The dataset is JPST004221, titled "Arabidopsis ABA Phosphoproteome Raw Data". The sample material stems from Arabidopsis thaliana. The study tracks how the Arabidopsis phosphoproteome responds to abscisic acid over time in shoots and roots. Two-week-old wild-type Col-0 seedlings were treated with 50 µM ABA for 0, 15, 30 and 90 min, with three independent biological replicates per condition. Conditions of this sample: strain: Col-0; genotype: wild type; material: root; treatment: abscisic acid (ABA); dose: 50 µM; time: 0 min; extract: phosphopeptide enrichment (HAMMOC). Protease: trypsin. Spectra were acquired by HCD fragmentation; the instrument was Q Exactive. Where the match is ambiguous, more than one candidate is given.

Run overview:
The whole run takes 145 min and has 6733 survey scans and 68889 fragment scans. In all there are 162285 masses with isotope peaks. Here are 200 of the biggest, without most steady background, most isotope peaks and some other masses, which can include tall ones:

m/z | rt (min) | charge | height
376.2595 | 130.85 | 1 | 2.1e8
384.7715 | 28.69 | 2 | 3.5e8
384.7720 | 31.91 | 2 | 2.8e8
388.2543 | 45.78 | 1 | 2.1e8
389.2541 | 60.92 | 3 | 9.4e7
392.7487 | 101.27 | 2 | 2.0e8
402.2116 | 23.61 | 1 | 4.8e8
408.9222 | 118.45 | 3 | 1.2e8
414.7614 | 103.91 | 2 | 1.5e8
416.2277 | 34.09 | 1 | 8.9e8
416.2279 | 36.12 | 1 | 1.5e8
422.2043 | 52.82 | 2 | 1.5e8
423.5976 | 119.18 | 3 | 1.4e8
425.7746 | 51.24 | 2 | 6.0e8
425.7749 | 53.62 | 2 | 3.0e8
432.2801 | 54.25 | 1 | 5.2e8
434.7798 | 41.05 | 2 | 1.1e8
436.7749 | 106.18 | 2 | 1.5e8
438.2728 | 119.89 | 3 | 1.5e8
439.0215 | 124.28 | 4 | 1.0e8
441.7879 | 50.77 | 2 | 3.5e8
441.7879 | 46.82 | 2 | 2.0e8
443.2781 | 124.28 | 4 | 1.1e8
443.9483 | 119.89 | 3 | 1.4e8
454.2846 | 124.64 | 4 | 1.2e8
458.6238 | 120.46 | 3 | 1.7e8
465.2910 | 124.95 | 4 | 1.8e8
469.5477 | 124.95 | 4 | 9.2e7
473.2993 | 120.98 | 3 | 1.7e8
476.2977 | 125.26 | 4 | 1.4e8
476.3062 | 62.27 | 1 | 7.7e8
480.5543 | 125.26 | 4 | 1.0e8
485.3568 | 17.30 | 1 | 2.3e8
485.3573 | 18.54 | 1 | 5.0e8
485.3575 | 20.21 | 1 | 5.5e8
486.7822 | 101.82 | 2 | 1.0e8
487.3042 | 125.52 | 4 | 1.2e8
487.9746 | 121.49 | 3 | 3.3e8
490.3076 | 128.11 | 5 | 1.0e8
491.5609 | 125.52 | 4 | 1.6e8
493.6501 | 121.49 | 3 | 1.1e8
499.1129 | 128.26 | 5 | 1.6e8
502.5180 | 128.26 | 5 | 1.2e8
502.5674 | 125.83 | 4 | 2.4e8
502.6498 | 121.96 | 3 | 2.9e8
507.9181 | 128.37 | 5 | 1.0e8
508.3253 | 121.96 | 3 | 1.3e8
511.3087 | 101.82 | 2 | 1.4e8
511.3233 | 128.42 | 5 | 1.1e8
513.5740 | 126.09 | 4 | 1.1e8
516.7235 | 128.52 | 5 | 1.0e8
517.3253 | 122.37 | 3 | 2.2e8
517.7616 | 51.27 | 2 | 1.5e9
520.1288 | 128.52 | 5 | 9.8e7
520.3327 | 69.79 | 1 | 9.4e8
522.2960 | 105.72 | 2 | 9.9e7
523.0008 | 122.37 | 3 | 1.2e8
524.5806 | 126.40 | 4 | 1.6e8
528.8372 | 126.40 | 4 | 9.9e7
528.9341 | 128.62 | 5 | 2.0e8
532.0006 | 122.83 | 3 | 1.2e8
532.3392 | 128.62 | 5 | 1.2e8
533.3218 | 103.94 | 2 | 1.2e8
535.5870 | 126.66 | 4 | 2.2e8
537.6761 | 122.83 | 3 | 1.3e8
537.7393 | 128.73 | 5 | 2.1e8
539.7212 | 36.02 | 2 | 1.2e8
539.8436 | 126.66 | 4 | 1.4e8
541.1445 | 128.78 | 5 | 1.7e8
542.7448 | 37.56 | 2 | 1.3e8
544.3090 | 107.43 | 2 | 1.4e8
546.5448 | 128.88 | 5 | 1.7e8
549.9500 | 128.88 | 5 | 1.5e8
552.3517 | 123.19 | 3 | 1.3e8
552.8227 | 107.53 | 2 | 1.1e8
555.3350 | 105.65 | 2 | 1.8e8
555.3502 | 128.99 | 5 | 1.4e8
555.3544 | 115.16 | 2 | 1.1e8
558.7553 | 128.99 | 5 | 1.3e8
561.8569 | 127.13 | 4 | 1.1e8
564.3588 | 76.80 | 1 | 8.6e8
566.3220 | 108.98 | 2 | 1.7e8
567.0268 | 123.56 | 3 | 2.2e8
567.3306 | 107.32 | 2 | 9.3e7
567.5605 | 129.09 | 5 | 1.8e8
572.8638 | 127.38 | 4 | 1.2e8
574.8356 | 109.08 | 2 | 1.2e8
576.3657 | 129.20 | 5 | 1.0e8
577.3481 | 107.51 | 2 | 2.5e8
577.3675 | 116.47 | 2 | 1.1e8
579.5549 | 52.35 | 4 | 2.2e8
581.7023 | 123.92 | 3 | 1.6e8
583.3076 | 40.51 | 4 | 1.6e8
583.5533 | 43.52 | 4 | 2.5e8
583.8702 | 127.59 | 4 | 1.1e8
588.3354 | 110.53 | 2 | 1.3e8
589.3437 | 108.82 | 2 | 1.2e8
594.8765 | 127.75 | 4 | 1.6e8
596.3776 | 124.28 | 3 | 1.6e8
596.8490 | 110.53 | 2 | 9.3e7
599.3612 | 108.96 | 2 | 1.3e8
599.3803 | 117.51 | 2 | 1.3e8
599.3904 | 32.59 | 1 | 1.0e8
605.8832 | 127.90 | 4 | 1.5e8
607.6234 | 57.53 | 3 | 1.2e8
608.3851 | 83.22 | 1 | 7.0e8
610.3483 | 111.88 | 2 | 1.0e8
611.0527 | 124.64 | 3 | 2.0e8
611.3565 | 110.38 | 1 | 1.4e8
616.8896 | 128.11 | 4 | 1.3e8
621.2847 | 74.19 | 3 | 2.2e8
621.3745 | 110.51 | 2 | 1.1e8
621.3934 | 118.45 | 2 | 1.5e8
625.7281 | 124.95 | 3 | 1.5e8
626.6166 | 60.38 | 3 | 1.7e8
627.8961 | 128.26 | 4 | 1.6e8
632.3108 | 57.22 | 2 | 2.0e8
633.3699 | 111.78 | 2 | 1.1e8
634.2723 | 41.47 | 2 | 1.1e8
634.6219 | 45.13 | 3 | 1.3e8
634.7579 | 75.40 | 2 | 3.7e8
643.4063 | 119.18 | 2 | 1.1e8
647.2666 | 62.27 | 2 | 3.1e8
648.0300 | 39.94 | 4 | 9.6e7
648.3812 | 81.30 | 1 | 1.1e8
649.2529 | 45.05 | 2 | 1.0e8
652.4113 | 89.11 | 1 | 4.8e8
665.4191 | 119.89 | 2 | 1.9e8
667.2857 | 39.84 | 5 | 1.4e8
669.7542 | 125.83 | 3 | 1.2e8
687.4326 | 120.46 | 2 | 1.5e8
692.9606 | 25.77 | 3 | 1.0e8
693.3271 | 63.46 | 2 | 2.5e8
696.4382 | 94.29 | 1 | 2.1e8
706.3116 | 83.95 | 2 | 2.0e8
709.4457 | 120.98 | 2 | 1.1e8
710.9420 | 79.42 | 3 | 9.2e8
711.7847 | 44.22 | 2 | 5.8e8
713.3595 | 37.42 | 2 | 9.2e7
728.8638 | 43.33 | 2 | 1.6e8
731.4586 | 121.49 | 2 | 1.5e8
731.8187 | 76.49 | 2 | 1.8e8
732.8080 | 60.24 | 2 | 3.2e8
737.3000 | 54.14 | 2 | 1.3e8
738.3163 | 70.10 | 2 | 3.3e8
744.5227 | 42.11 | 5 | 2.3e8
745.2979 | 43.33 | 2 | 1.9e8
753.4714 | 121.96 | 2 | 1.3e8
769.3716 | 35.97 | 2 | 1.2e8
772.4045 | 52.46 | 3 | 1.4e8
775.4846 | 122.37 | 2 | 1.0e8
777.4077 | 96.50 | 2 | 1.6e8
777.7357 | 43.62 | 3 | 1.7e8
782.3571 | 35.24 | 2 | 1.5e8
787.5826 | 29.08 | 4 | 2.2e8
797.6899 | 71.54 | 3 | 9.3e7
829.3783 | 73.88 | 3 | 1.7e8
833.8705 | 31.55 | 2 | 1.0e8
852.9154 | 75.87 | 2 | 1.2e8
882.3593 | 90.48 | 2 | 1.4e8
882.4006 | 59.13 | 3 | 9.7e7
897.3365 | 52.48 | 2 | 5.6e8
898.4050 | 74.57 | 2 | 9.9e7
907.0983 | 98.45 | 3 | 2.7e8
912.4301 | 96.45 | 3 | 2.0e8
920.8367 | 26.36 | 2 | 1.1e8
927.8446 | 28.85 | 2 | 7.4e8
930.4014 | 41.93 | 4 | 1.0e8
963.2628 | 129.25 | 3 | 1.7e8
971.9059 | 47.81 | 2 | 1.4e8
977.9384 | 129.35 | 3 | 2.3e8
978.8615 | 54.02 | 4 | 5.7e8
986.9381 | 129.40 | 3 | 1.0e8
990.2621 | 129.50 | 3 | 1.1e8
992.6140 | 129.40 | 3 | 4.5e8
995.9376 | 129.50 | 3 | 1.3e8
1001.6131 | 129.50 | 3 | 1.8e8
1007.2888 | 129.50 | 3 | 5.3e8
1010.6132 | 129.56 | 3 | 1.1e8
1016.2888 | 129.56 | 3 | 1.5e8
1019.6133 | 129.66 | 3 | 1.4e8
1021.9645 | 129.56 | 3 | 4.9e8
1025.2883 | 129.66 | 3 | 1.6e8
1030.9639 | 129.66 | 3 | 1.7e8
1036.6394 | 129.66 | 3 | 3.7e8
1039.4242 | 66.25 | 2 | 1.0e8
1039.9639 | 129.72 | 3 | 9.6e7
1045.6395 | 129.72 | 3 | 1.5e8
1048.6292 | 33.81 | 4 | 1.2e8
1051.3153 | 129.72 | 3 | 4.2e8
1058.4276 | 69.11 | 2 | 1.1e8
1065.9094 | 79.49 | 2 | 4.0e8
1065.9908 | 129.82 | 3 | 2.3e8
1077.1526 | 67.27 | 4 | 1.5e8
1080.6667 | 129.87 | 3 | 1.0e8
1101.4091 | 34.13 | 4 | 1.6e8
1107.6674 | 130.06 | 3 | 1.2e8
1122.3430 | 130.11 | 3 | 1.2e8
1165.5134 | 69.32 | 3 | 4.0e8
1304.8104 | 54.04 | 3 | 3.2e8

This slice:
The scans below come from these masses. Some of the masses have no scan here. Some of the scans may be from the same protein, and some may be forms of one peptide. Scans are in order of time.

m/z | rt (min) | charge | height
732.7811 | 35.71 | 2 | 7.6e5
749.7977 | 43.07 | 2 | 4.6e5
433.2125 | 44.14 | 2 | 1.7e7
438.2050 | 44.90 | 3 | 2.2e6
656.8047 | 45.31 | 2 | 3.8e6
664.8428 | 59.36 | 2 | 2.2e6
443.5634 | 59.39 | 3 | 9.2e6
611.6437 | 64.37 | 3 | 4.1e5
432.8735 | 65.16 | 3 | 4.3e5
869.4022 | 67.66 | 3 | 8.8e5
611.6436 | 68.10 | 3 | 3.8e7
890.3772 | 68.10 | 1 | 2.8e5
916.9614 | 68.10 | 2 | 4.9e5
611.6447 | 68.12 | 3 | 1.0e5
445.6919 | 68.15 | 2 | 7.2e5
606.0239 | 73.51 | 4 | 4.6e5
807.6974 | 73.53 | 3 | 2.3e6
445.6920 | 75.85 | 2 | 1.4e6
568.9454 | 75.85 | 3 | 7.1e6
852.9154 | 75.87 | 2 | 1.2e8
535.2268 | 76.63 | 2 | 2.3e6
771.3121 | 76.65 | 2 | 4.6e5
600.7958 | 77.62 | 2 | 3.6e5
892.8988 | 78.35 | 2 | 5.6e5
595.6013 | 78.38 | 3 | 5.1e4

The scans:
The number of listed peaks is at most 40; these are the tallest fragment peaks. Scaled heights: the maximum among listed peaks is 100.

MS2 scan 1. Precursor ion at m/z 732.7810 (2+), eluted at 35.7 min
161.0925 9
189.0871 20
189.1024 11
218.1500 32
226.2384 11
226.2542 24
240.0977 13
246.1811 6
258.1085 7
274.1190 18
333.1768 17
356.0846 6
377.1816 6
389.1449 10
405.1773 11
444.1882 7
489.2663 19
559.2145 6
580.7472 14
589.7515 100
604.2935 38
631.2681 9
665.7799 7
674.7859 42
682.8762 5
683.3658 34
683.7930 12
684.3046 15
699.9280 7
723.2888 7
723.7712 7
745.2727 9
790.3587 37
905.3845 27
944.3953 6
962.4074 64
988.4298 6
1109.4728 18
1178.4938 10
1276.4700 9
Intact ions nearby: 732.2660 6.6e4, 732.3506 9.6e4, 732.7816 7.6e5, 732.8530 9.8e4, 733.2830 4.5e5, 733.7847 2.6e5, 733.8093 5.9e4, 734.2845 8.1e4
Ranked matches:
* STS(+79.97)FGDGEDGVDAK (very high, 99%)
From: Pathogen-associated molecular patterns-induced protein A70 (A70, F4K956)
Peaks accounted for: a2 = 161.0925, b2 = 189.0871, y2 = 218.1500, b3-H3PO4 = 258.1085, y3 = 333.1768, b3 = 356.0846, b4-H3PO4 = 405.1773, y9-H2O²⁺ = 444.1882, y5 = 489.2663, y12-H3PO4²⁺ = 589.7515, y6 = 604.2935, p-H3PO4²⁺ = 683.7930, p-H2O²⁺ = 723.7712, y8 = 790.3587, y9 = 905.3845, y10-H2O = 944.3953, y10 = 962.4074, y11 = 1109.4728, y12-H3PO4 = 1178.4938, y12 = 1276.4700

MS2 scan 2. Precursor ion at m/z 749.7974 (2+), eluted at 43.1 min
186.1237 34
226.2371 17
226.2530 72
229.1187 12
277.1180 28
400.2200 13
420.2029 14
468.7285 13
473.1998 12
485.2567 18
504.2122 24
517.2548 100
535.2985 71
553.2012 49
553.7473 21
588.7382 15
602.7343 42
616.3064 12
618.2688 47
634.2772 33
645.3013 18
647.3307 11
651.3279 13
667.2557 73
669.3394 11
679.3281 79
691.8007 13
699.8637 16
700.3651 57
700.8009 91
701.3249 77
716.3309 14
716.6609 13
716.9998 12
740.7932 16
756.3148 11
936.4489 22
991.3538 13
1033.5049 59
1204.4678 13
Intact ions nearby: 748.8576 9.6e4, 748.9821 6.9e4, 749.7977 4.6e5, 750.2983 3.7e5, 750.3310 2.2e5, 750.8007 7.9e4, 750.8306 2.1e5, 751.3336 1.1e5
Ranked matches:
* GKGDDDS(+79.97)VHNVEF (very high, 99%)
From: Thioredoxin H9 (TRX9, Q9C9Y6)
Peaks accounted for: b2 = 186.1237, y2-H2O = 277.1180, b5 = 473.1998, b10-H3PO4²⁺ = 504.2122, b10²⁺ = 553.2012, b11-H3PO4²⁺ = 553.7473, b11²⁺ = 602.7343, b12-H3PO4²⁺ = 618.2688, y5 = 645.3013, b12²⁺ = 667.2557, p-H3PO4²⁺ = 700.8009, p-H2O²⁺ = 740.7932, b8-H3PO4 = 756.3148, b9 = 991.3538, b11 = 1204.4678

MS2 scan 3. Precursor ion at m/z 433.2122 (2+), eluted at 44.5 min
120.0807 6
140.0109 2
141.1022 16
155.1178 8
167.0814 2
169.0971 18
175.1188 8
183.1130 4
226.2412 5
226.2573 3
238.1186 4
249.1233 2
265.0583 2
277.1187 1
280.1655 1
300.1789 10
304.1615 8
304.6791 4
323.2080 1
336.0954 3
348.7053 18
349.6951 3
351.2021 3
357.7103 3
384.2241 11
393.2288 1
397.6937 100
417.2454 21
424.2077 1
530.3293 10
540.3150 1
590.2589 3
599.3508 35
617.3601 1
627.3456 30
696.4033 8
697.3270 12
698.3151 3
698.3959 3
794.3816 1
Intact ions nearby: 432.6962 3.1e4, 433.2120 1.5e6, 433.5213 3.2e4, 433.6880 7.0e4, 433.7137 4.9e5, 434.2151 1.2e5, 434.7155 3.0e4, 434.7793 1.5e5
Ranked matches:
* APS(+79.97)ILER (very high, 99%)
From: Pathogen-associated molecular patterns-induced protein A70 (A70, F4K956)
Peaks accounted for: a2 = 141.1022, b2 = 169.0971, y1 = 175.1188, b3-H3PO4 = 238.1186, internal PS(+79.97) = 265.0583, y5-H3PO4²⁺ = 300.1789, y2 = 304.1615, b3 = 336.0954, y6-H3PO4²⁺ = 348.7053, b4-H3PO4 = 351.2021, p-H3PO4²⁺ = 384.2241, y6²⁺ = 397.6937, y3 = 417.2454, p-H2O²⁺ = 424.2077, y4 = 530.3293, y5-H3PO4 = 599.3508, y6-H3PO4 = 696.4033, y5 = 697.3270, y6 = 794.3816

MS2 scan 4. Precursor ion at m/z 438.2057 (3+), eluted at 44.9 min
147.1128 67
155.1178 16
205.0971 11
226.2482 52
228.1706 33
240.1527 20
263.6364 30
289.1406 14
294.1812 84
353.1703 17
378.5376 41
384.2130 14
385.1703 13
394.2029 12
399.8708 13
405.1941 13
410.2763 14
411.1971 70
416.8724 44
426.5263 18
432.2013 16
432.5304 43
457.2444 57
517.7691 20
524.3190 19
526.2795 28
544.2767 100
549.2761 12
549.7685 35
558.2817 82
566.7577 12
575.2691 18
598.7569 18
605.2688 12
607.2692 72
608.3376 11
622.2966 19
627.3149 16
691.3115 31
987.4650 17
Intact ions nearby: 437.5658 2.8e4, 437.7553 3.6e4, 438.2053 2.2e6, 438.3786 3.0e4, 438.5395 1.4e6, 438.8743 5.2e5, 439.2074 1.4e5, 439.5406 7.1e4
Ranked matches:
* VKS(+79.97)INM(+15.99)SYFK (very high, 99%)
From: Pathogen-associated molecular patterns-induced protein A70 (A70, F4K956)
Peaks accounted for: y1 = 147.1128, b2 = 228.1706, y4-H2O²⁺ = 263.6364, y2 = 294.1812, b6²⁺ = 385.1703, b4-H3PO4 = 410.2763, p-CH4SO³⁺ = 416.8724, p-H2O³⁺ = 432.2013, p-NH3³⁺ = 432.5304, y3 = 457.2444, b5-H3PO4 = 524.3190, y4 = 544.2767, y9-H3PO4²⁺ = 558.2817, y9-CH4SO²⁺ = 575.2691, y9-NH3²⁺ = 598.7569, b5-NH3 = 605.2688, y9²⁺ = 607.2692, b5 = 622.2966, y5-CH4SO = 627.3149, y5 = 691.3115, y8-H3PO4 = 987.4650

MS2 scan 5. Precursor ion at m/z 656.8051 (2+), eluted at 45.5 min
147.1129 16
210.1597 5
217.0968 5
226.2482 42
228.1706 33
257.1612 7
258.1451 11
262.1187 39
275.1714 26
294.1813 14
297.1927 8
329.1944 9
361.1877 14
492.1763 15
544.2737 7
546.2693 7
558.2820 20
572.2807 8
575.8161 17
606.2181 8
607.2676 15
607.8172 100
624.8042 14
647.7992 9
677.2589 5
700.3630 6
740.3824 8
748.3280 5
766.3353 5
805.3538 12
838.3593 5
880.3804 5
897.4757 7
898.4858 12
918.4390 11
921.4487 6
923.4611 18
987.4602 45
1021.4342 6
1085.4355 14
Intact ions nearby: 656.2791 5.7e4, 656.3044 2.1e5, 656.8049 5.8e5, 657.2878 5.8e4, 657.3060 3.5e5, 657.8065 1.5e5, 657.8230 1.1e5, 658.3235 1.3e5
Same neutral mass as scan 4, in a different charge state. Shared peaks include scan 4's b2, y1, y2, y4 and y9²⁺.
Ranked matches:
* VKS(+79.97)INM(+15.99)SYFK (very high, 99%)
From: Pathogen-associated molecular patterns-induced protein A70 (A70, F4K956)
Peaks accounted for: y1 = 147.1129, b2-H2O = 210.1597, b2 = 228.1706, y2 = 294.1813, b3-H3PO4 = 297.1927, y4 = 544.2737, y9-H3PO4²⁺ = 558.2820, y9²⁺ = 607.2676, p-H3PO4²⁺ = 607.8172, p-CH4SO²⁺ = 624.8042, p-H2O²⁺ = 647.7992, y6 = 805.3538, b7-H2O = 838.3593, y7 = 918.4390, b8-H3PO4 = 921.4487, y8-H3PO4 = 987.4602, y8-CH4SO = 1021.4342, y8 = 1085.4355

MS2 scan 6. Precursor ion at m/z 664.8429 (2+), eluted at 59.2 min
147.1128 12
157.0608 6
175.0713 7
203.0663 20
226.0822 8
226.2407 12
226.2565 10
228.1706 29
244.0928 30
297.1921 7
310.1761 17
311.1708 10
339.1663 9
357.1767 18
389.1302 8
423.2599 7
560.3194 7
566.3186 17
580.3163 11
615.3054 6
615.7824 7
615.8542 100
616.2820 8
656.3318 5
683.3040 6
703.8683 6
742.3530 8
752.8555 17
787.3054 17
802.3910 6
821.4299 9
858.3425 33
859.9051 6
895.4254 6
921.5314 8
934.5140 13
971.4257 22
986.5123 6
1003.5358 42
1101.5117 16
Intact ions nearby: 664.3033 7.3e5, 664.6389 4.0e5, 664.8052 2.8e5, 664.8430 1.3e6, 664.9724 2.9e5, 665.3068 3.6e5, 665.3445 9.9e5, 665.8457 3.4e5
Ranked matches:
* VKS(+79.97)INFHLYK (very high, 99%)
From: Pathogen-associated molecular patterns-induced protein A70 (A70, F4K956)
Peaks accounted for: y1 = 147.1128, b2 = 228.1706, b3-H3PO4 = 297.1921, y2 = 310.1761, y3 = 423.2599, y4 = 560.3194, y9-H3PO4²⁺ = 566.3186, y9²⁺ = 615.3054, p-H3PO4²⁺ = 615.8542, p-NH3²⁺ = 656.3318, y6 = 821.4299, b8-H3PO4 = 921.5314, y7 = 934.5140, y8-H3PO4 = 1003.5358, y8 = 1101.5117

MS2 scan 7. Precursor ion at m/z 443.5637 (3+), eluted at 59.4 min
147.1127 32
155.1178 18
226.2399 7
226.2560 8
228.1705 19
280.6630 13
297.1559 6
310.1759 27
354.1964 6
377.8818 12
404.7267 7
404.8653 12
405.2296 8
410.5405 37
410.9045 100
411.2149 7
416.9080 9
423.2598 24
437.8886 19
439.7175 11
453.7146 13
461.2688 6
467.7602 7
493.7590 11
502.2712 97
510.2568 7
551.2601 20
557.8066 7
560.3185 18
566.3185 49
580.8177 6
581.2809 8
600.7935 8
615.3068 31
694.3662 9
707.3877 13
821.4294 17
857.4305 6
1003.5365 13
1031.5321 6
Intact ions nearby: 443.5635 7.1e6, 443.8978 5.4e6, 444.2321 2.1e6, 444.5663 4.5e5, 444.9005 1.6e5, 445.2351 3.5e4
Same neutral mass as scan 6, at another charge and at about the same time. Recurring here: that scan's b2, y1, y2, y3, y4, y6 and y9²⁺.
Ranked matches:
* VKS(+79.97)INFHLYK (very high, 99%)
From: Pathogen-associated molecular patterns-induced protein A70 (A70, F4K956)
Peaks accounted for: y1 = 147.1127, b2 = 228.1705, y4²⁺ = 280.6630, y2 = 310.1759, y5²⁺ = 354.1964, b7-H3PO4²⁺ = 404.7267, y9³⁺ = 410.5405, p-H3PO4³⁺ = 410.9045, y6²⁺ = 411.2149, y3 = 423.2598, p-NH3³⁺ = 437.8886, b7²⁺ = 453.7146, b8-H3PO4²⁺ = 461.2688, y7²⁺ = 467.7602, y8-H3PO4²⁺ = 502.2712, b8²⁺ = 510.2568, y8²⁺ = 551.2601, y4 = 560.3185, y9-H3PO4²⁺ = 566.3185, y9²⁺ = 615.3068, y5 = 707.3877, y6 = 821.4294, y8-H3PO4 = 1003.5365

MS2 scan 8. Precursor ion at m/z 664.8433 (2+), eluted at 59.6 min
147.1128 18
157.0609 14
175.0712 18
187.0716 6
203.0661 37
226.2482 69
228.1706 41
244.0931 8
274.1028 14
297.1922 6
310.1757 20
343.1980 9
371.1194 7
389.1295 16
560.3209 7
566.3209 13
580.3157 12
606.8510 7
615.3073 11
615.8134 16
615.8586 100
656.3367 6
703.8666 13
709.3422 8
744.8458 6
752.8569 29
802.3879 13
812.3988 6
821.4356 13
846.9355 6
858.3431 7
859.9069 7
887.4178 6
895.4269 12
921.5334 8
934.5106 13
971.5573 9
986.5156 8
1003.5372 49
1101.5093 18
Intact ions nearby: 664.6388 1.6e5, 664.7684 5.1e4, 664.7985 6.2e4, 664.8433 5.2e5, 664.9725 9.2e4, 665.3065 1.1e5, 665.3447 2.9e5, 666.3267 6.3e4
The same precursor as scan 6 and at about the same time. Shared peaks include scan 6's b2, y1, y2, y4, y6, y7, y8 and y9²⁺.
Ranked matches:
* VKS(+79.97)INFHLYK (very high, 99%)
From: Pathogen-associated molecular patterns-induced protein A70 (A70, F4K956)
Peaks accounted for: y1 = 147.1128, b2 = 228.1706, b3-H3PO4 = 297.1922, y2 = 310.1757, y4 = 560.3209, y9-H3PO4²⁺ = 566.3209, y9²⁺ = 615.3073, y9²⁺ 13C = 615.8134, p-H3PO4²⁺ = 615.8586, p-NH3²⁺ = 656.3367, y6 = 821.4356, b8-H3PO4 = 921.5334, y7 = 934.5106, y8-H3PO4 = 1003.5372, y8 = 1101.5093

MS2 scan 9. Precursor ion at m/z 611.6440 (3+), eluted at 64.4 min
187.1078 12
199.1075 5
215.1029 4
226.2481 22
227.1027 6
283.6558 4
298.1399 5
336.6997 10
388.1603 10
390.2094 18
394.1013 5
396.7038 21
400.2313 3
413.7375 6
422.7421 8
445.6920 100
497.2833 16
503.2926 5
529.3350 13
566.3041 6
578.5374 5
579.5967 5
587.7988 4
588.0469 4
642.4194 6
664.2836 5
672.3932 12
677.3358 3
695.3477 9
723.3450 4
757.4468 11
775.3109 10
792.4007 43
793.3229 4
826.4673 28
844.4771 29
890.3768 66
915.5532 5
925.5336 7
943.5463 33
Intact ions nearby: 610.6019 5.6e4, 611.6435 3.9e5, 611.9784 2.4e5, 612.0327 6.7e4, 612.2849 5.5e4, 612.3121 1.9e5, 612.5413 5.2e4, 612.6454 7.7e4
Ranked matches:
* KVTSIIDSVPES(+79.97)PQRP (very high, 99%)
From: Thioredoxin H9 (TRX9, Q9C9Y6)
Peaks accounted for: internal SV = 187.1078, internal PE-CO = 199.1075, internal PE = 227.1027, y5-H3PO4²⁺ = 283.6558, y6-H2O²⁺ = 388.1603, internal PES(+79.97) = 394.1013, y7-H3PO4²⁺ = 396.7038, y3 = 400.2313, b8-H2O²⁺ = 413.7375, b8²⁺ = 422.7421, y7²⁺ = 445.6920, y4 = 497.2833, b5 = 529.3350, y5-H3PO4 = 566.3041, b6 = 642.4194, y5 = 664.2836, y6-H3PO4 = 695.3477, b7 = 757.4468, y6-H2O = 775.3109, y7-H3PO4 = 792.4007, y6 = 793.3229, b8-H2O = 826.4673, b8 = 844.4771, y7 = 890.3768, a9 = 915.5532, b9-H2O = 925.5336, b9 = 943.5463

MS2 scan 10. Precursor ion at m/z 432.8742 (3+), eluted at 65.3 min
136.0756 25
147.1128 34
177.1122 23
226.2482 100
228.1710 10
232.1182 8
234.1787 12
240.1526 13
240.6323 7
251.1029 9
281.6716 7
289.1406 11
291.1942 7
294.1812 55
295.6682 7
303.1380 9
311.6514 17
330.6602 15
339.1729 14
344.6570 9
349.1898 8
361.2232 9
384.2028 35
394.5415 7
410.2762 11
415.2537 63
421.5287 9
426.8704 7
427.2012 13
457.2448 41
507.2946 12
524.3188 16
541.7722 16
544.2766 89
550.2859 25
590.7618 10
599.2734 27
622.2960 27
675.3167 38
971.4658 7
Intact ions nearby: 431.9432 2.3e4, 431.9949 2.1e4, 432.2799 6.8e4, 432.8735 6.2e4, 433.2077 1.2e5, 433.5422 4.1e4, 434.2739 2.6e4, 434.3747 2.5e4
Against scan 4, the neutral mass is about 15.99 Da lighter. Shared peaks include scan 4's b2, b5, y1, y2, y3 and y4. Shifted by that mass, divided by the ion's charge: that scan's y5 to 675.3167, y9²⁺ to 599.2734.
Ranked matches:
* VKS(+79.97)INMSYFK (very high, 99%)
From: Pathogen-associated molecular patterns-induced protein A70 (A70, F4K956)
Peaks accounted for: immonium Y = 136.0756, y1 = 147.1128, b2 = 228.1710, internal SY = 251.1029, y2 = 294.1812, b5-NH3²⁺ = 303.1380, b5²⁺ = 311.6514, b4-H3PO4 = 410.2762, p-H2O³⁺ = 426.8704, p-NH3³⁺ = 427.2012, y3 = 457.2448, b5-H3PO4 = 524.3188, y4 = 544.2766, y9-H3PO4²⁺ = 550.2859, y9-NH3²⁺ = 590.7618, y9²⁺ = 599.2734, b5 = 622.2960, y5 = 675.3167, y8-H3PO4 = 971.4658

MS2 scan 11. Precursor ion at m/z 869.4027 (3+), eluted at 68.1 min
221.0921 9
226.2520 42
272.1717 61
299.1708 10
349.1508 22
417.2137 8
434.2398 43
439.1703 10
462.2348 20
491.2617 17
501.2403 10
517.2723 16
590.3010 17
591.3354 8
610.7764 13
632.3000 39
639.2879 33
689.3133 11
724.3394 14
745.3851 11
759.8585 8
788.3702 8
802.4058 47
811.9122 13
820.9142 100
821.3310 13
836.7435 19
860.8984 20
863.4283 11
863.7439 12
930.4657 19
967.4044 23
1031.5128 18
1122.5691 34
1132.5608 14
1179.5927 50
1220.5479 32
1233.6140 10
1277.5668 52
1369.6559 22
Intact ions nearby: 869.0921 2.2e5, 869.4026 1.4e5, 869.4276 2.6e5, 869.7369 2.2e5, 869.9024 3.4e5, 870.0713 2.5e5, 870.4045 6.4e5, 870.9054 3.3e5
Ranked matches:
* GKGDDDSVHNVEFSGGNVHLITT(+79.97)K (very low, 20%)
* GKGDDDSVHNVEFSGGNVHLIT(+79.97)TK (very low, 20%)
* GKGDDDSVHNVEFS(+79.97)GGNVHLITTK (very low, 15%)
* GKGDDDS(+79.97)VHNVEFSGGNVHLITTK (very low, 5%)
* none of these (low, 40%)
The peaks do not settle the modification site.
From: Thioredoxin H9 (TRX9, Q9C9Y6), if the peptide is right
Fragments explained for the leading candidate: p-H3PO4³⁺ = 836.7435

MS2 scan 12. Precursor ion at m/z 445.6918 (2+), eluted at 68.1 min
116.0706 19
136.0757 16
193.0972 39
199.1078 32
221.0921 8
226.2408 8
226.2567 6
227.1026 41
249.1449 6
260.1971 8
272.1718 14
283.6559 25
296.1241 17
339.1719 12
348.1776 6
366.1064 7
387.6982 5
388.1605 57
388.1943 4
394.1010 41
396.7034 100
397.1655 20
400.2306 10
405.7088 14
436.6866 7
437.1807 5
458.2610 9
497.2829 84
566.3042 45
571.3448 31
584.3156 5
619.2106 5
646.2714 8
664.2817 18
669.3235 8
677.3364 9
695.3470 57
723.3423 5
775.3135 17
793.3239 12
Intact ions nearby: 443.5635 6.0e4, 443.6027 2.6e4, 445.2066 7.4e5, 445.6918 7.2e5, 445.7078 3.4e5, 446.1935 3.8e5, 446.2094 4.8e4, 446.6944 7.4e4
Against scan 9, this peptide measures about 942.54 Da lighter. Shared peaks include that scan's y3, y4, y5 and y6.
Ranked matches:
* PES(+79.97)PQRP (very high, 99%)
From: Thioredoxin H9 (TRX9, Q9C9Y6)
Peaks accounted for: y1 = 116.0706, a2 = 199.1078, b2 = 227.1026, y4²⁺ = 249.1449, y2 = 272.1718, y5-H3PO4²⁺ = 283.6559, b3-H3PO4 = 296.1241, b6-H3PO4²⁺ = 339.1719, y6-H3PO4²⁺ = 348.1776, a3 = 366.1064, b6²⁺ = 388.1605, b3 = 394.1010, p-H3PO4²⁺ = 396.7034, y6²⁺ = 397.1655, y3 = 400.2306, p-H2O²⁺ = 436.6866, p-NH3²⁺ = 437.1807, y4 = 497.2829, y5-H3PO4 = 566.3042, b5 = 619.2106, y5-H2O = 646.2714, y5 = 664.2817, b6-H3PO4 = 677.3364, y6-H3PO4 = 695.3470, b6 = 775.3135, y6 = 793.3239

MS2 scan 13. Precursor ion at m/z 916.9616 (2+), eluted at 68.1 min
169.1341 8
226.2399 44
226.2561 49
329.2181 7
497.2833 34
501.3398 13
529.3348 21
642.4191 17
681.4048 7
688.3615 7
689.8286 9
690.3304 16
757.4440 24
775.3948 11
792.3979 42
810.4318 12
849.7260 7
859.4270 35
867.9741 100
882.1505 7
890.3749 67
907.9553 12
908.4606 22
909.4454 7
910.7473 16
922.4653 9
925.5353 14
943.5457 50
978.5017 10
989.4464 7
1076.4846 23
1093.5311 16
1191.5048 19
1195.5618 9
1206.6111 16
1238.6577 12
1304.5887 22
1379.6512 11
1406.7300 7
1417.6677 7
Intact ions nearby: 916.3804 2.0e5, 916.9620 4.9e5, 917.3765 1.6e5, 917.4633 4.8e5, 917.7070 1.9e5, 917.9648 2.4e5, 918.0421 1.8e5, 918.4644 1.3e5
The same neutral mass as scan 9, in a different charge state, but 4 min later. Recurring here: scan 9's b5, b6, b7, b9, y4 and y7.
Ranked matches:
* KVTSIIDSVPES(+79.97)PQRP (very high, 99%)
From: Thioredoxin H9 (TRX9, Q9C9Y6)
Peaks accounted for: b3 = 329.2181, y4 = 497.2833, a5 = 501.3398, b5 = 529.3348, b6 = 642.4191, b7 = 757.4440, y7-H3PO4 = 792.3979, b15²⁺ = 859.4270, p-H3PO4²⁺ = 867.9741, y7 = 890.3749, p-H2O²⁺ = 907.9553, p-H2O²⁺ 13C = 908.4606, b9-H2O = 925.5353, b9 = 943.5457, y9-H3PO4 = 978.5017, y8 = 989.4464, y9 = 1076.4846, y10-H3PO4 = 1093.5311, y10 = 1191.5048, y11-H3PO4 = 1206.6111, b12-H3PO4 = 1238.6577, y11 = 1304.5887, y13-H3PO4 = 1406.7300, y12 = 1417.6677

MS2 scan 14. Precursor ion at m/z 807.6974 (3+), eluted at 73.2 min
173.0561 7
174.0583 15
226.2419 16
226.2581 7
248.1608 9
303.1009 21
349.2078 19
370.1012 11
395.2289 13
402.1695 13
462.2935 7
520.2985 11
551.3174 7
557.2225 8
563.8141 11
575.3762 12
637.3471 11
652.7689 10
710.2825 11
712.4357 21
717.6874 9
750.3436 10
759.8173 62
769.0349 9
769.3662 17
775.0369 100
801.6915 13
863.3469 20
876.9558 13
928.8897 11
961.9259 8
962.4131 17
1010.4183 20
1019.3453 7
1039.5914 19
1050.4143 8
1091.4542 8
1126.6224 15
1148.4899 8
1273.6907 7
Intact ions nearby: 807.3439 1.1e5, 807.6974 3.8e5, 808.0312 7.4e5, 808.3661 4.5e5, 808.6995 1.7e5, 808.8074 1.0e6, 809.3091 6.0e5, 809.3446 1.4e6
Ranked matches:
* GDDDS(+79.97)VHNVEFSGGNVHLITTK (very high, 99%)
From: Thioredoxin H9 (TRX9, Q9C9Y6)
Peaks accounted for: b2 = 173.0561, y2 = 248.1608, y3 = 349.2078, y4 = 462.2935, y10²⁺ = 520.2985, y11²⁺ = 563.8141, y5 = 575.3762, y12²⁺ = 637.3471, y6 = 712.4357, y20³⁺ = 750.3436, p-H3PO4³⁺ = 775.0369, p-H2O³⁺ = 801.6915, y16²⁺ = 876.9558, b9 = 1019.3453, y10 = 1039.5914, b10-H3PO4 = 1050.4143, y11 = 1126.6224, y12 = 1273.6907

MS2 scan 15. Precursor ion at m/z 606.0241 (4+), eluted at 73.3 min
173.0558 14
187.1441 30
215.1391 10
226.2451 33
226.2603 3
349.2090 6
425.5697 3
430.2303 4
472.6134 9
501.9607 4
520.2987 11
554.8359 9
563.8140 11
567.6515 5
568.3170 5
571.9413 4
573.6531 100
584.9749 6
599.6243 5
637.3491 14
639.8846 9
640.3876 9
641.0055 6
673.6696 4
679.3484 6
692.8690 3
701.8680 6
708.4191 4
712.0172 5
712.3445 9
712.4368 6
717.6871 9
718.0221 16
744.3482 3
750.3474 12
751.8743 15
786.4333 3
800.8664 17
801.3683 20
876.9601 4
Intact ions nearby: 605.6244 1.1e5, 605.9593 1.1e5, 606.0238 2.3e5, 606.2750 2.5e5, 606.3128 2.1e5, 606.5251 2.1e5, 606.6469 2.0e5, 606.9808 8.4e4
Same neutral mass as scan 14, at another charge and at about the same time. Shared peaks include that scan's b2, y3, y6, y10²⁺, y11²⁺, y12²⁺, y16²⁺ and y20³⁺.
Ranked matches:
* GDDDS(+79.97)VHNVEFSGGNVHLITTK (high, 90%)
From: Thioredoxin H9 (TRX9, Q9C9Y6)
Peaks accounted for: b2 = 173.0558, y3 = 349.2090, y10²⁺ = 520.2987, y11²⁺ = 563.8140, y16³⁺ = 584.9749, y12²⁺ = 637.3491, y18³⁺ = 673.6696, y13-H2O²⁺ = 692.8690, y13²⁺ = 701.8680, y6 = 712.4368, y20³⁺ = 750.3474, y16²⁺ = 876.9601

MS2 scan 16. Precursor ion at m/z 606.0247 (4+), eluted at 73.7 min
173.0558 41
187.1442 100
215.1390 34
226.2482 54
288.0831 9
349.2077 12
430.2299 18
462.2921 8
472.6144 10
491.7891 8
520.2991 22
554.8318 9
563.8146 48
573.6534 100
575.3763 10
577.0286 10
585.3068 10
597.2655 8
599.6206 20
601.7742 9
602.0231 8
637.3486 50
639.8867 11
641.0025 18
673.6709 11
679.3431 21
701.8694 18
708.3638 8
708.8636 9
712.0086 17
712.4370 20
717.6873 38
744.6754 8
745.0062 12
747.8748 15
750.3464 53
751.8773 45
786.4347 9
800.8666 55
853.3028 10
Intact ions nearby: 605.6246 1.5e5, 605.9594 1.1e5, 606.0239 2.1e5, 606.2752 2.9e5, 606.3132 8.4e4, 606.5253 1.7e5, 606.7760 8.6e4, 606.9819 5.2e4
Same neutral mass as scan 14, in a different charge state and at about the same time. The peaks in common include scan 14's y3, y4, y5, y6, y10²⁺, y11²⁺, y12²⁺ and y20³⁺.
Ranked matches:
* GDDDS(+79.97)VHNVEFSGGNVHLITTK (very high, 99%)
From: Thioredoxin H9 (TRX9, Q9C9Y6)
Peaks accounted for: b2 = 173.0558, b3 = 288.0831, y3 = 349.2077, y4 = 462.2921, y9²⁺ = 491.7891, y10²⁺ = 520.2991, y11²⁺ = 563.8146, y5 = 575.3763, y12²⁺ = 637.3486, y13²⁺ = 701.8694, y19³⁺ = 712.0086, y6 = 712.4370, y20³⁺ = 750.3464

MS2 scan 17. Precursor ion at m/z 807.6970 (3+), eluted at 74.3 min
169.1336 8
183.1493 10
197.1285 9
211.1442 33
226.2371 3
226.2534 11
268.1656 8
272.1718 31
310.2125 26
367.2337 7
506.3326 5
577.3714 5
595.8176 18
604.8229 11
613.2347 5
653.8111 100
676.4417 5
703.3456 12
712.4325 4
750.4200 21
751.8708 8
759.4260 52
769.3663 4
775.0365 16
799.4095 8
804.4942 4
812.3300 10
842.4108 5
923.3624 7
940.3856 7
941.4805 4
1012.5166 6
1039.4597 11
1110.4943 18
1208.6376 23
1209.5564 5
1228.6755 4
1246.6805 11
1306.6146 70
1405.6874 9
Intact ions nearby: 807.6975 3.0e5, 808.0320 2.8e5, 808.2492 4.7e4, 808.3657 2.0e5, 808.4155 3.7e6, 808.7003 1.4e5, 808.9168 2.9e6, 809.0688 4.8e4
Ranked matches:
* GDDDSVHNVEFS(+79.97)GGNVHLITTK (low, 45%)
* GDDDS(+79.97)VHNVEFSGGNVHLITTK (very low, 5%)
* none of these (low, 50%)
The peaks do not settle the modification site.
From: Thioredoxin H9 (TRX9, Q9C9Y6), if the peptide is right
Fragments explained for the leading candidate: y6 = 712.4325, p-H3PO4³⁺ = 775.0365, y15-H3PO4²⁺ = 799.4095

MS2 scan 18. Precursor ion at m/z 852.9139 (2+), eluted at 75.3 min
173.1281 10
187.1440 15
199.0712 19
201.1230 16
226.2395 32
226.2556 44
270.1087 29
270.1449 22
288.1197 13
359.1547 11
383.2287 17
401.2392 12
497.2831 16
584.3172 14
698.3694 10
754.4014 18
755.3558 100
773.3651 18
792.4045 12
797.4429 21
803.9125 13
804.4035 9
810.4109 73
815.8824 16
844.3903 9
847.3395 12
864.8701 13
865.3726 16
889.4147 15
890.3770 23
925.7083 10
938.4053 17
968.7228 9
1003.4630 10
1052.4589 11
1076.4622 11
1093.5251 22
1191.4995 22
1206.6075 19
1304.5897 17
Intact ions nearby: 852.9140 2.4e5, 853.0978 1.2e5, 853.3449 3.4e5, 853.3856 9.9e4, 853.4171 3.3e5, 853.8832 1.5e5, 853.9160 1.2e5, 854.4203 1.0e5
Compared with scan 13, this peptide measures about 128.10 Da lighter. Shared peaks include scan 13's y4, y10 and y11. Shifted by that mass: scan 13's b3 to 201.1230 (b2 here), b5 to 401.2392 (b4 here).
Ranked matches:
* VTSIIDS(+79.97)VPESPQRP (very high, 98%)
From: Thioredoxin H9 (TRX9, Q9C9Y6)
Peaks accounted for: a2 = 173.1281, b2 = 201.1230, b3-H2O = 270.1449, b4-H2O = 383.2287, b4 = 401.2392, y4 = 497.2831, y5 = 584.3172, b7-H3PO4 = 698.3694, y7-H2O = 792.4045, b8-H3PO4 = 797.4429, y7 = 810.4109, y10-H3PO4 = 1093.5251, y10 = 1191.4995, y11-H3PO4 = 1206.6075, y11 = 1304.5897

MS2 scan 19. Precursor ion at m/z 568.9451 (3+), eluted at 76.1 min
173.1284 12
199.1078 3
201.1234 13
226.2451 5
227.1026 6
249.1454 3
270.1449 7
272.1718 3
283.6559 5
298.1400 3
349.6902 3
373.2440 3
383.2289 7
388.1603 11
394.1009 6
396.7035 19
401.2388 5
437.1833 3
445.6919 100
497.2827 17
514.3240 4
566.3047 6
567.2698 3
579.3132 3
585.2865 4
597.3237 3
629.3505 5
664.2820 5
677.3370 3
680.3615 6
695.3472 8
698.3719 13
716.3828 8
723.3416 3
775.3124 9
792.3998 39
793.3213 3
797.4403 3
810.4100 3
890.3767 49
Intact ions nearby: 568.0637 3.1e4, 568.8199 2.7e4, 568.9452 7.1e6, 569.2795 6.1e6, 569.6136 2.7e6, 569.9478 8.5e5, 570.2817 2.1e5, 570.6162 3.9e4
The same neutral mass as scan 18, in a different charge state. A modification may sit on another residue here, which would move the fragments between the two sites. The peaks in common include that scan's b2, b4 and y4.
Ranked matches:
* VTSIIDSVPES(+79.97)PQRP (very high, 99%)
From: Thioredoxin H9 (TRX9, Q9C9Y6)
Peaks accounted for: a2 = 173.1284, internal PE-CO = 199.1078, b2 = 201.1234, internal PE = 227.1026, y4²⁺ = 249.1454, b3-H2O = 270.1449, y2 = 272.1718, y5-H3PO4²⁺ = 283.6559, a4 = 373.2440, b4-H2O = 383.2289, y6-H2O²⁺ = 388.1603, internal PES(+79.97) = 394.1009, y7-H3PO4²⁺ = 396.7035, b4 = 401.2388, y7-NH3²⁺ = 437.1833, y7²⁺ = 445.6919, y4 = 497.2827, b5 = 514.3240, y5-H3PO4 = 566.3047, b6 = 629.3505, y5 = 664.2820, y6-H3PO4 = 695.3472, b7-H2O = 698.3719, b7 = 716.3828, y6-H2O = 775.3124, y7-H3PO4 = 792.3998, y6 = 793.3213, b8-H2O = 797.4403, y7 = 890.3767

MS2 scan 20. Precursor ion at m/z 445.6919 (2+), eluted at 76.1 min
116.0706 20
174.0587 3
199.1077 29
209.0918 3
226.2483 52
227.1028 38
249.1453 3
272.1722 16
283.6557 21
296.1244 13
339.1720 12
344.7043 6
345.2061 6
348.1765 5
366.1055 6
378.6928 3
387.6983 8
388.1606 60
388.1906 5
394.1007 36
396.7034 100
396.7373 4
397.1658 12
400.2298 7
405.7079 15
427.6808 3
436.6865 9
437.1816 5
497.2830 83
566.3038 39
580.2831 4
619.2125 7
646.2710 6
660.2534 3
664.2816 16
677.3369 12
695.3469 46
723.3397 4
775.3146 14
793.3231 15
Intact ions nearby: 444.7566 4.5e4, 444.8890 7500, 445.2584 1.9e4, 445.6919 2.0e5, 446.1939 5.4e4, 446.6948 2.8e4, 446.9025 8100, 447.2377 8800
The same precursor as scan 12, but 8 min later. Recurring here: that scan's y1, y2, y3, y4, y4²⁺, y5, y6 and y6²⁺.
Ranked matches:
* PES(+79.97)PQRP (very high, 99%)
From: Thioredoxin H9 (TRX9, Q9C9Y6)
Peaks accounted for: y1 = 116.0706, a2 = 199.1077, b2-H2O = 209.0918, b2 = 227.1028, y4²⁺ = 249.1453, y2 = 272.1722, y5-H3PO4²⁺ = 283.6557, b3-H3PO4 = 296.1244, b6-H3PO4²⁺ = 339.1720, y6-H3PO4²⁺ = 348.1765, a3 = 366.1055, b6²⁺ = 388.1606, b3 = 394.1007, p-H3PO4²⁺ = 396.7034, y6²⁺ = 397.1658, y3 = 400.2298, p-H2O²⁺ = 436.6865, p-NH3²⁺ = 437.1816, y4 = 497.2830, y5-H3PO4 = 566.3038, b5 = 619.2125, y5-H2O = 646.2710, y5 = 664.2816, b6-H3PO4 = 677.3369, y6-H3PO4 = 695.3469, b6 = 775.3146, y6 = 793.3231

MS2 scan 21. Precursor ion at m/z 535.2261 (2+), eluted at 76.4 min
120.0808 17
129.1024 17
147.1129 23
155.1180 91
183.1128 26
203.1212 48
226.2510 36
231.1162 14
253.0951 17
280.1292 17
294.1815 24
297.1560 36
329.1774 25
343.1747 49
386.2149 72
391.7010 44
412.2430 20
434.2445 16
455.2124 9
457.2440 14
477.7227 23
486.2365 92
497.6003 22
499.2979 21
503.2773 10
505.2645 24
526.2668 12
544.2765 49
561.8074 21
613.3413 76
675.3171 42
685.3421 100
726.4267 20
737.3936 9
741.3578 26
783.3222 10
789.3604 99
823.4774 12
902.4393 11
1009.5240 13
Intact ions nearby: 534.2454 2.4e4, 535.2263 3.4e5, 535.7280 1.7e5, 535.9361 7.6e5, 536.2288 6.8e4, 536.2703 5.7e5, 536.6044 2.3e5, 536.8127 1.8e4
Against scan 10, the neutral mass is about 227.16 Da lighter. Recurring here: scan 10's y1, y2, y3, y4 and y5.
Ranked matches:
* S(+79.97)INMSYFK (very high, 99%)
From: Pathogen-associated molecular patterns-induced protein A70 (A70, F4K956)
Peaks accounted for: immonium F = 120.0808, y1-H2O = 129.1024, y1 = 147.1129, b2-H3PO4 = 183.1128, a2 = 253.0951, y2 = 294.1815, b3-H3PO4 = 297.1560, y3 = 457.2440, p-H3PO4²⁺ = 486.2365, y4-H2O = 526.2668, y4 = 544.2765, y5 = 675.3171, y6 = 789.3604, y7 = 902.4393

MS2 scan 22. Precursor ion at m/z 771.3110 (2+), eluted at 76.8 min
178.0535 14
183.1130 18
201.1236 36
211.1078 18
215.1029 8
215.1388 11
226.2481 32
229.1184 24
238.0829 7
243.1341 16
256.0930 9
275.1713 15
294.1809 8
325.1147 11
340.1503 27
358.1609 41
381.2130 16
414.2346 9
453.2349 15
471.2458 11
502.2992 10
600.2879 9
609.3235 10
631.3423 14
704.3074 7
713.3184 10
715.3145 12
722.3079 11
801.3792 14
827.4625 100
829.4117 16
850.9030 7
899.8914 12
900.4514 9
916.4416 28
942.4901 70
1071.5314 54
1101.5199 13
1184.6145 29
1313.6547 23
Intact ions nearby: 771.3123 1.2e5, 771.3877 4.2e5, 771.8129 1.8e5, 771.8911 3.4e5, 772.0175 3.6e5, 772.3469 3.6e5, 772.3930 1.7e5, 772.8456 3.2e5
Ranked matches:
* (+42.01)-GSS(+79.97)SGQSGYDLSFK (very low, 35%)
* (+42.01)-GS(+79.97)SSGQSGYDLSFK (very low, 35%)
* (+42.01)-GSSS(+79.97)GQSGYDLSFK (very low, 20%)
The peaks do not settle the modification site.
From: Ras-related protein RABC2a (RABC2A, O49841) (or a close relative)
Fragments explained for the leading candidate: b3-H3PO4 = 256.0930, y2 = 294.1809, y3 = 381.2130, y5 = 609.3235, y7 = 829.4117, y8 = 916.4416, y10 = 1101.5199
Another precursor seems to contribute: EVELEDPVENIGAK, 2+, precursor 771.39. Ions: b2 = 229.1184, y3 = 275.1713, b3 = 358.1609, b4 = 471.2458, y5 = 502.2992, b5 = 600.2879, y6 = 631.3423, b6 = 715.3145, y8 = 827.4625, y9 = 942.4901, y10 = 1071.5314, y11 = 1184.6145, y12 = 1313.6547

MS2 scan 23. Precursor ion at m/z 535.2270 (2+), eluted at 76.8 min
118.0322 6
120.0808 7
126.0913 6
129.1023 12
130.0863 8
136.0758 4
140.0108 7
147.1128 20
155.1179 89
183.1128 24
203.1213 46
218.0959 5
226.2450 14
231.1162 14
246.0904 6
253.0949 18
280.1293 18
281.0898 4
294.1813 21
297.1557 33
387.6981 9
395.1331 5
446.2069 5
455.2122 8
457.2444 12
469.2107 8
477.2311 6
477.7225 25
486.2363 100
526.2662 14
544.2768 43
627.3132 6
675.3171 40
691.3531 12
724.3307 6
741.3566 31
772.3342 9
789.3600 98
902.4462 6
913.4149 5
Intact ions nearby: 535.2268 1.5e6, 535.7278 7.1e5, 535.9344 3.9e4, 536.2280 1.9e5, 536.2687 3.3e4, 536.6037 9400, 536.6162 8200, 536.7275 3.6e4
Same precursor as scan 21 and at about the same time. The peaks in common include that scan's y1, y2, y3, y4, y5, y6 and y7.
Ranked matches:
* S(+79.97)INMSYFK (very high, 99%)
From: Pathogen-associated molecular patterns-induced protein A70 (A70, F4K956)
Peaks accounted for: immonium F = 120.0808, y1-H2O = 129.1023, y1-NH3 = 130.0863, immonium Y = 136.0758, a1 = 140.0108, y1 = 147.1128, b2-H3PO4 = 183.1128, internal NM-CO = 218.0959, internal NM = 246.0904, a2 = 253.0949, b2 = 281.0898, y2 = 294.1813, b3-H3PO4 = 297.1557, b3 = 395.1331, internal INMS = 446.2069, y3 = 457.2444, p-H3PO4²⁺ = 486.2363, y4-H2O = 526.2662, y4 = 544.2768, y5 = 675.3171, y6-NH3 = 772.3342, y6 = 789.3600, y7 = 902.4462

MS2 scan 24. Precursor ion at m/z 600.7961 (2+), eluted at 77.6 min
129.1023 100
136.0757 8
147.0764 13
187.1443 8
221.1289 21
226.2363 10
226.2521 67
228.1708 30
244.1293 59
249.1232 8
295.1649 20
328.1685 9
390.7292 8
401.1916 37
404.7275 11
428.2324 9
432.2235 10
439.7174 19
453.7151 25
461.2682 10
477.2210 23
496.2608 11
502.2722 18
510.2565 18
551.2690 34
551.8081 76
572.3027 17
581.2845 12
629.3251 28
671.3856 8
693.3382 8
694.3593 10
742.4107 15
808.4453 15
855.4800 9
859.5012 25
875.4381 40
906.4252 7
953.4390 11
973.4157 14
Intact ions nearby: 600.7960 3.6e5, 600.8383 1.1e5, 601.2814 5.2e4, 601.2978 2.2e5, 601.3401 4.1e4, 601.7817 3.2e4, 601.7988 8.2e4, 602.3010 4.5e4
Compared with scan 7, this peptide measures about 128.09 Da lighter. Shared peaks include scan 7's b2, b7²⁺ and b8²⁺. Shifted by that mass: scan 7's y3 to 295.1649 (y2 here), y4 to 432.2235 (y3 here), y6 to 693.3382 (y5 here).
Ranked matches:
* VKS(+79.97)INFHLY (very high, 99%)
From: Pathogen-associated molecular patterns-induced protein A70 (A70, F4K956)
Peaks accounted for: immonium Y = 136.0757, b2 = 228.1708, y2 = 295.1649, b7-H3PO4²⁺ = 404.7275, y3 = 432.2235, b7²⁺ = 453.7151, b8-H3PO4²⁺ = 461.2682, y8-H3PO4²⁺ = 502.2722, b8²⁺ = 510.2565, p-H3PO4²⁺ = 551.8081, b6-H3PO4 = 671.3856, y5 = 693.3382, b7-H3PO4 = 808.4453, y7-H3PO4 = 875.4381, b7 = 906.4252, y7 = 973.4157

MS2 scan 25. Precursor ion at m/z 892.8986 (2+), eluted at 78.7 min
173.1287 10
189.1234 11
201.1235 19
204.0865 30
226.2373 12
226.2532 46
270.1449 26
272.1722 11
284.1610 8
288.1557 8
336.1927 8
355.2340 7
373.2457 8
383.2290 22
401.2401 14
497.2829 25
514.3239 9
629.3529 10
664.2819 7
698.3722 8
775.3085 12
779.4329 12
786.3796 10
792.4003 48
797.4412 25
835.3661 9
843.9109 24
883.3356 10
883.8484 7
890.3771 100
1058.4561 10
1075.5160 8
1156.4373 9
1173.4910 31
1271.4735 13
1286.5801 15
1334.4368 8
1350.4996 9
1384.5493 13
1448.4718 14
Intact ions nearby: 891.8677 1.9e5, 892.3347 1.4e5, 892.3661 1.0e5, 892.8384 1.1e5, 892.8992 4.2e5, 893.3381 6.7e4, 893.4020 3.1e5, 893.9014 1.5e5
Compared with scan 19, this peptide measures about 79.97 Da heavier. Recurring here: that scan's b2, b4, b5, b6, y2, y4, y5 and y7.
Ranked matches:
* VTSIIDS(+79.97)VPES(+79.97)PQRP (very high, 99%)
From: Thioredoxin H9 (TRX9, Q9C9Y6)
Peaks accounted for: a2 = 173.1287, b2 = 201.1235, b3-H2O = 270.1449, y2 = 272.1722, b3 = 288.1557, a4 = 373.2457, b4-H2O = 383.2290, b4 = 401.2401, y4 = 497.2829, b5 = 514.3239, b6 = 629.3529, y5 = 664.2819, b7-H3PO4 = 698.3722, y6-H2O = 775.3085, b14-H3PO4²⁺ = 786.3796, y7-H3PO4 = 792.4003, b8-H3PO4 = 797.4412, b14²⁺ = 835.3661, p-H3PO4²⁺ = 843.9109, y7 = 890.3771, y9 = 1156.4373, y10-H3PO4 = 1173.4910, y10 = 1271.4735, y11-H3PO4 = 1286.5801, y11 = 1384.5493

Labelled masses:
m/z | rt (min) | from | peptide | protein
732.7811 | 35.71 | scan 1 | STS(+79.97)FGDGEDGVDAK | A70
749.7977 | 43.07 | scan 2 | GKGDDDS(+79.97)VHNVEF | TRX9
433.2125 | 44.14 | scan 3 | APS(+79.97)ILER | A70
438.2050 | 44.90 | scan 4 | VKS(+79.97)INM(+15.99)SYFK | A70
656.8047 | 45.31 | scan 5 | VKS(+79.97)INM(+15.99)SYFK | A70
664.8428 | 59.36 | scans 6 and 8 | VKS(+79.97)INFHLYK | A70
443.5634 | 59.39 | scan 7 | VKS(+79.97)INFHLYK | A70
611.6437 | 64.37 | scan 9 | KVTSIIDSVPES(+79.97)PQRP | TRX9
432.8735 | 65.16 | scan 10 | VKS(+79.97)INMSYFK | A70
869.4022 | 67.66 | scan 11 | GKGDDDSVHNVEFSGGNVHLITT(+79.97)K (only a guess) | TRX9, if the peptide is right
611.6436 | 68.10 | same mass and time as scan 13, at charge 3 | KVTSIIDSVPES(+79.97)PQRP | TRX9
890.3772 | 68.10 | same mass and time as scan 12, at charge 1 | PES(+79.97)PQRP | TRX9
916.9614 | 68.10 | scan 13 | KVTSIIDSVPES(+79.97)PQRP | TRX9
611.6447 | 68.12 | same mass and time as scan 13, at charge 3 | KVTSIIDSVPES(+79.97)PQRP | TRX9
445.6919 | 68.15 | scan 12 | PES(+79.97)PQRP | TRX9
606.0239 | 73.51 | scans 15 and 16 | GDDDS(+79.97)VHNVEFSGGNVHLITTK | TRX9
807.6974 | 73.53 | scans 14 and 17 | GDDDS(+79.97)VHNVEFSGGNVHLITTK | TRX9
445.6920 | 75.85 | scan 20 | PES(+79.97)PQRP | TRX9
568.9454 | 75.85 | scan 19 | VTSIIDSVPES(+79.97)PQRP | TRX9
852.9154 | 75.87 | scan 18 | VTSIIDS(+79.97)VPESPQRP | TRX9
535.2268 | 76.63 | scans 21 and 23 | S(+79.97)INMSYFK | A70
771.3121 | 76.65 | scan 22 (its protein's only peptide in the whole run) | (+42.01)-GSS(+79.97)SGQSGYDLSFK (site uncertain) | RABC2A (or a close relative) (rests on one peptide)
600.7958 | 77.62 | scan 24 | VKS(+79.97)INFHLY | A70
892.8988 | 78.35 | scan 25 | VTSIIDS(+79.97)VPES(+79.97)PQRP | TRX9
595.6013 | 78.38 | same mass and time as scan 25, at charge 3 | VTSIIDS(+79.97)VPES(+79.97)PQRP | TRX9

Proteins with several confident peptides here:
- Scans 1, 3, 4, 5, 6, 7, 8, 10, 21, 23 and 24: 6 peptides of Pathogen-associated molecular patterns-induced protein A70 (A70, F4K956). These scans cover residues 66-75, 118-127, 238-244 and 336-349 of its 379 residues.
- Scans 2, 9, 12, 13, 14, 15, 16, 18, 19, 20 and 25: 5 peptides of Thioredoxin H9 (TRX9, Q9C9Y6). These scans cover residues 8-31 and 125-140 of its 140 residues. Scans 11 and 17 may belong here too.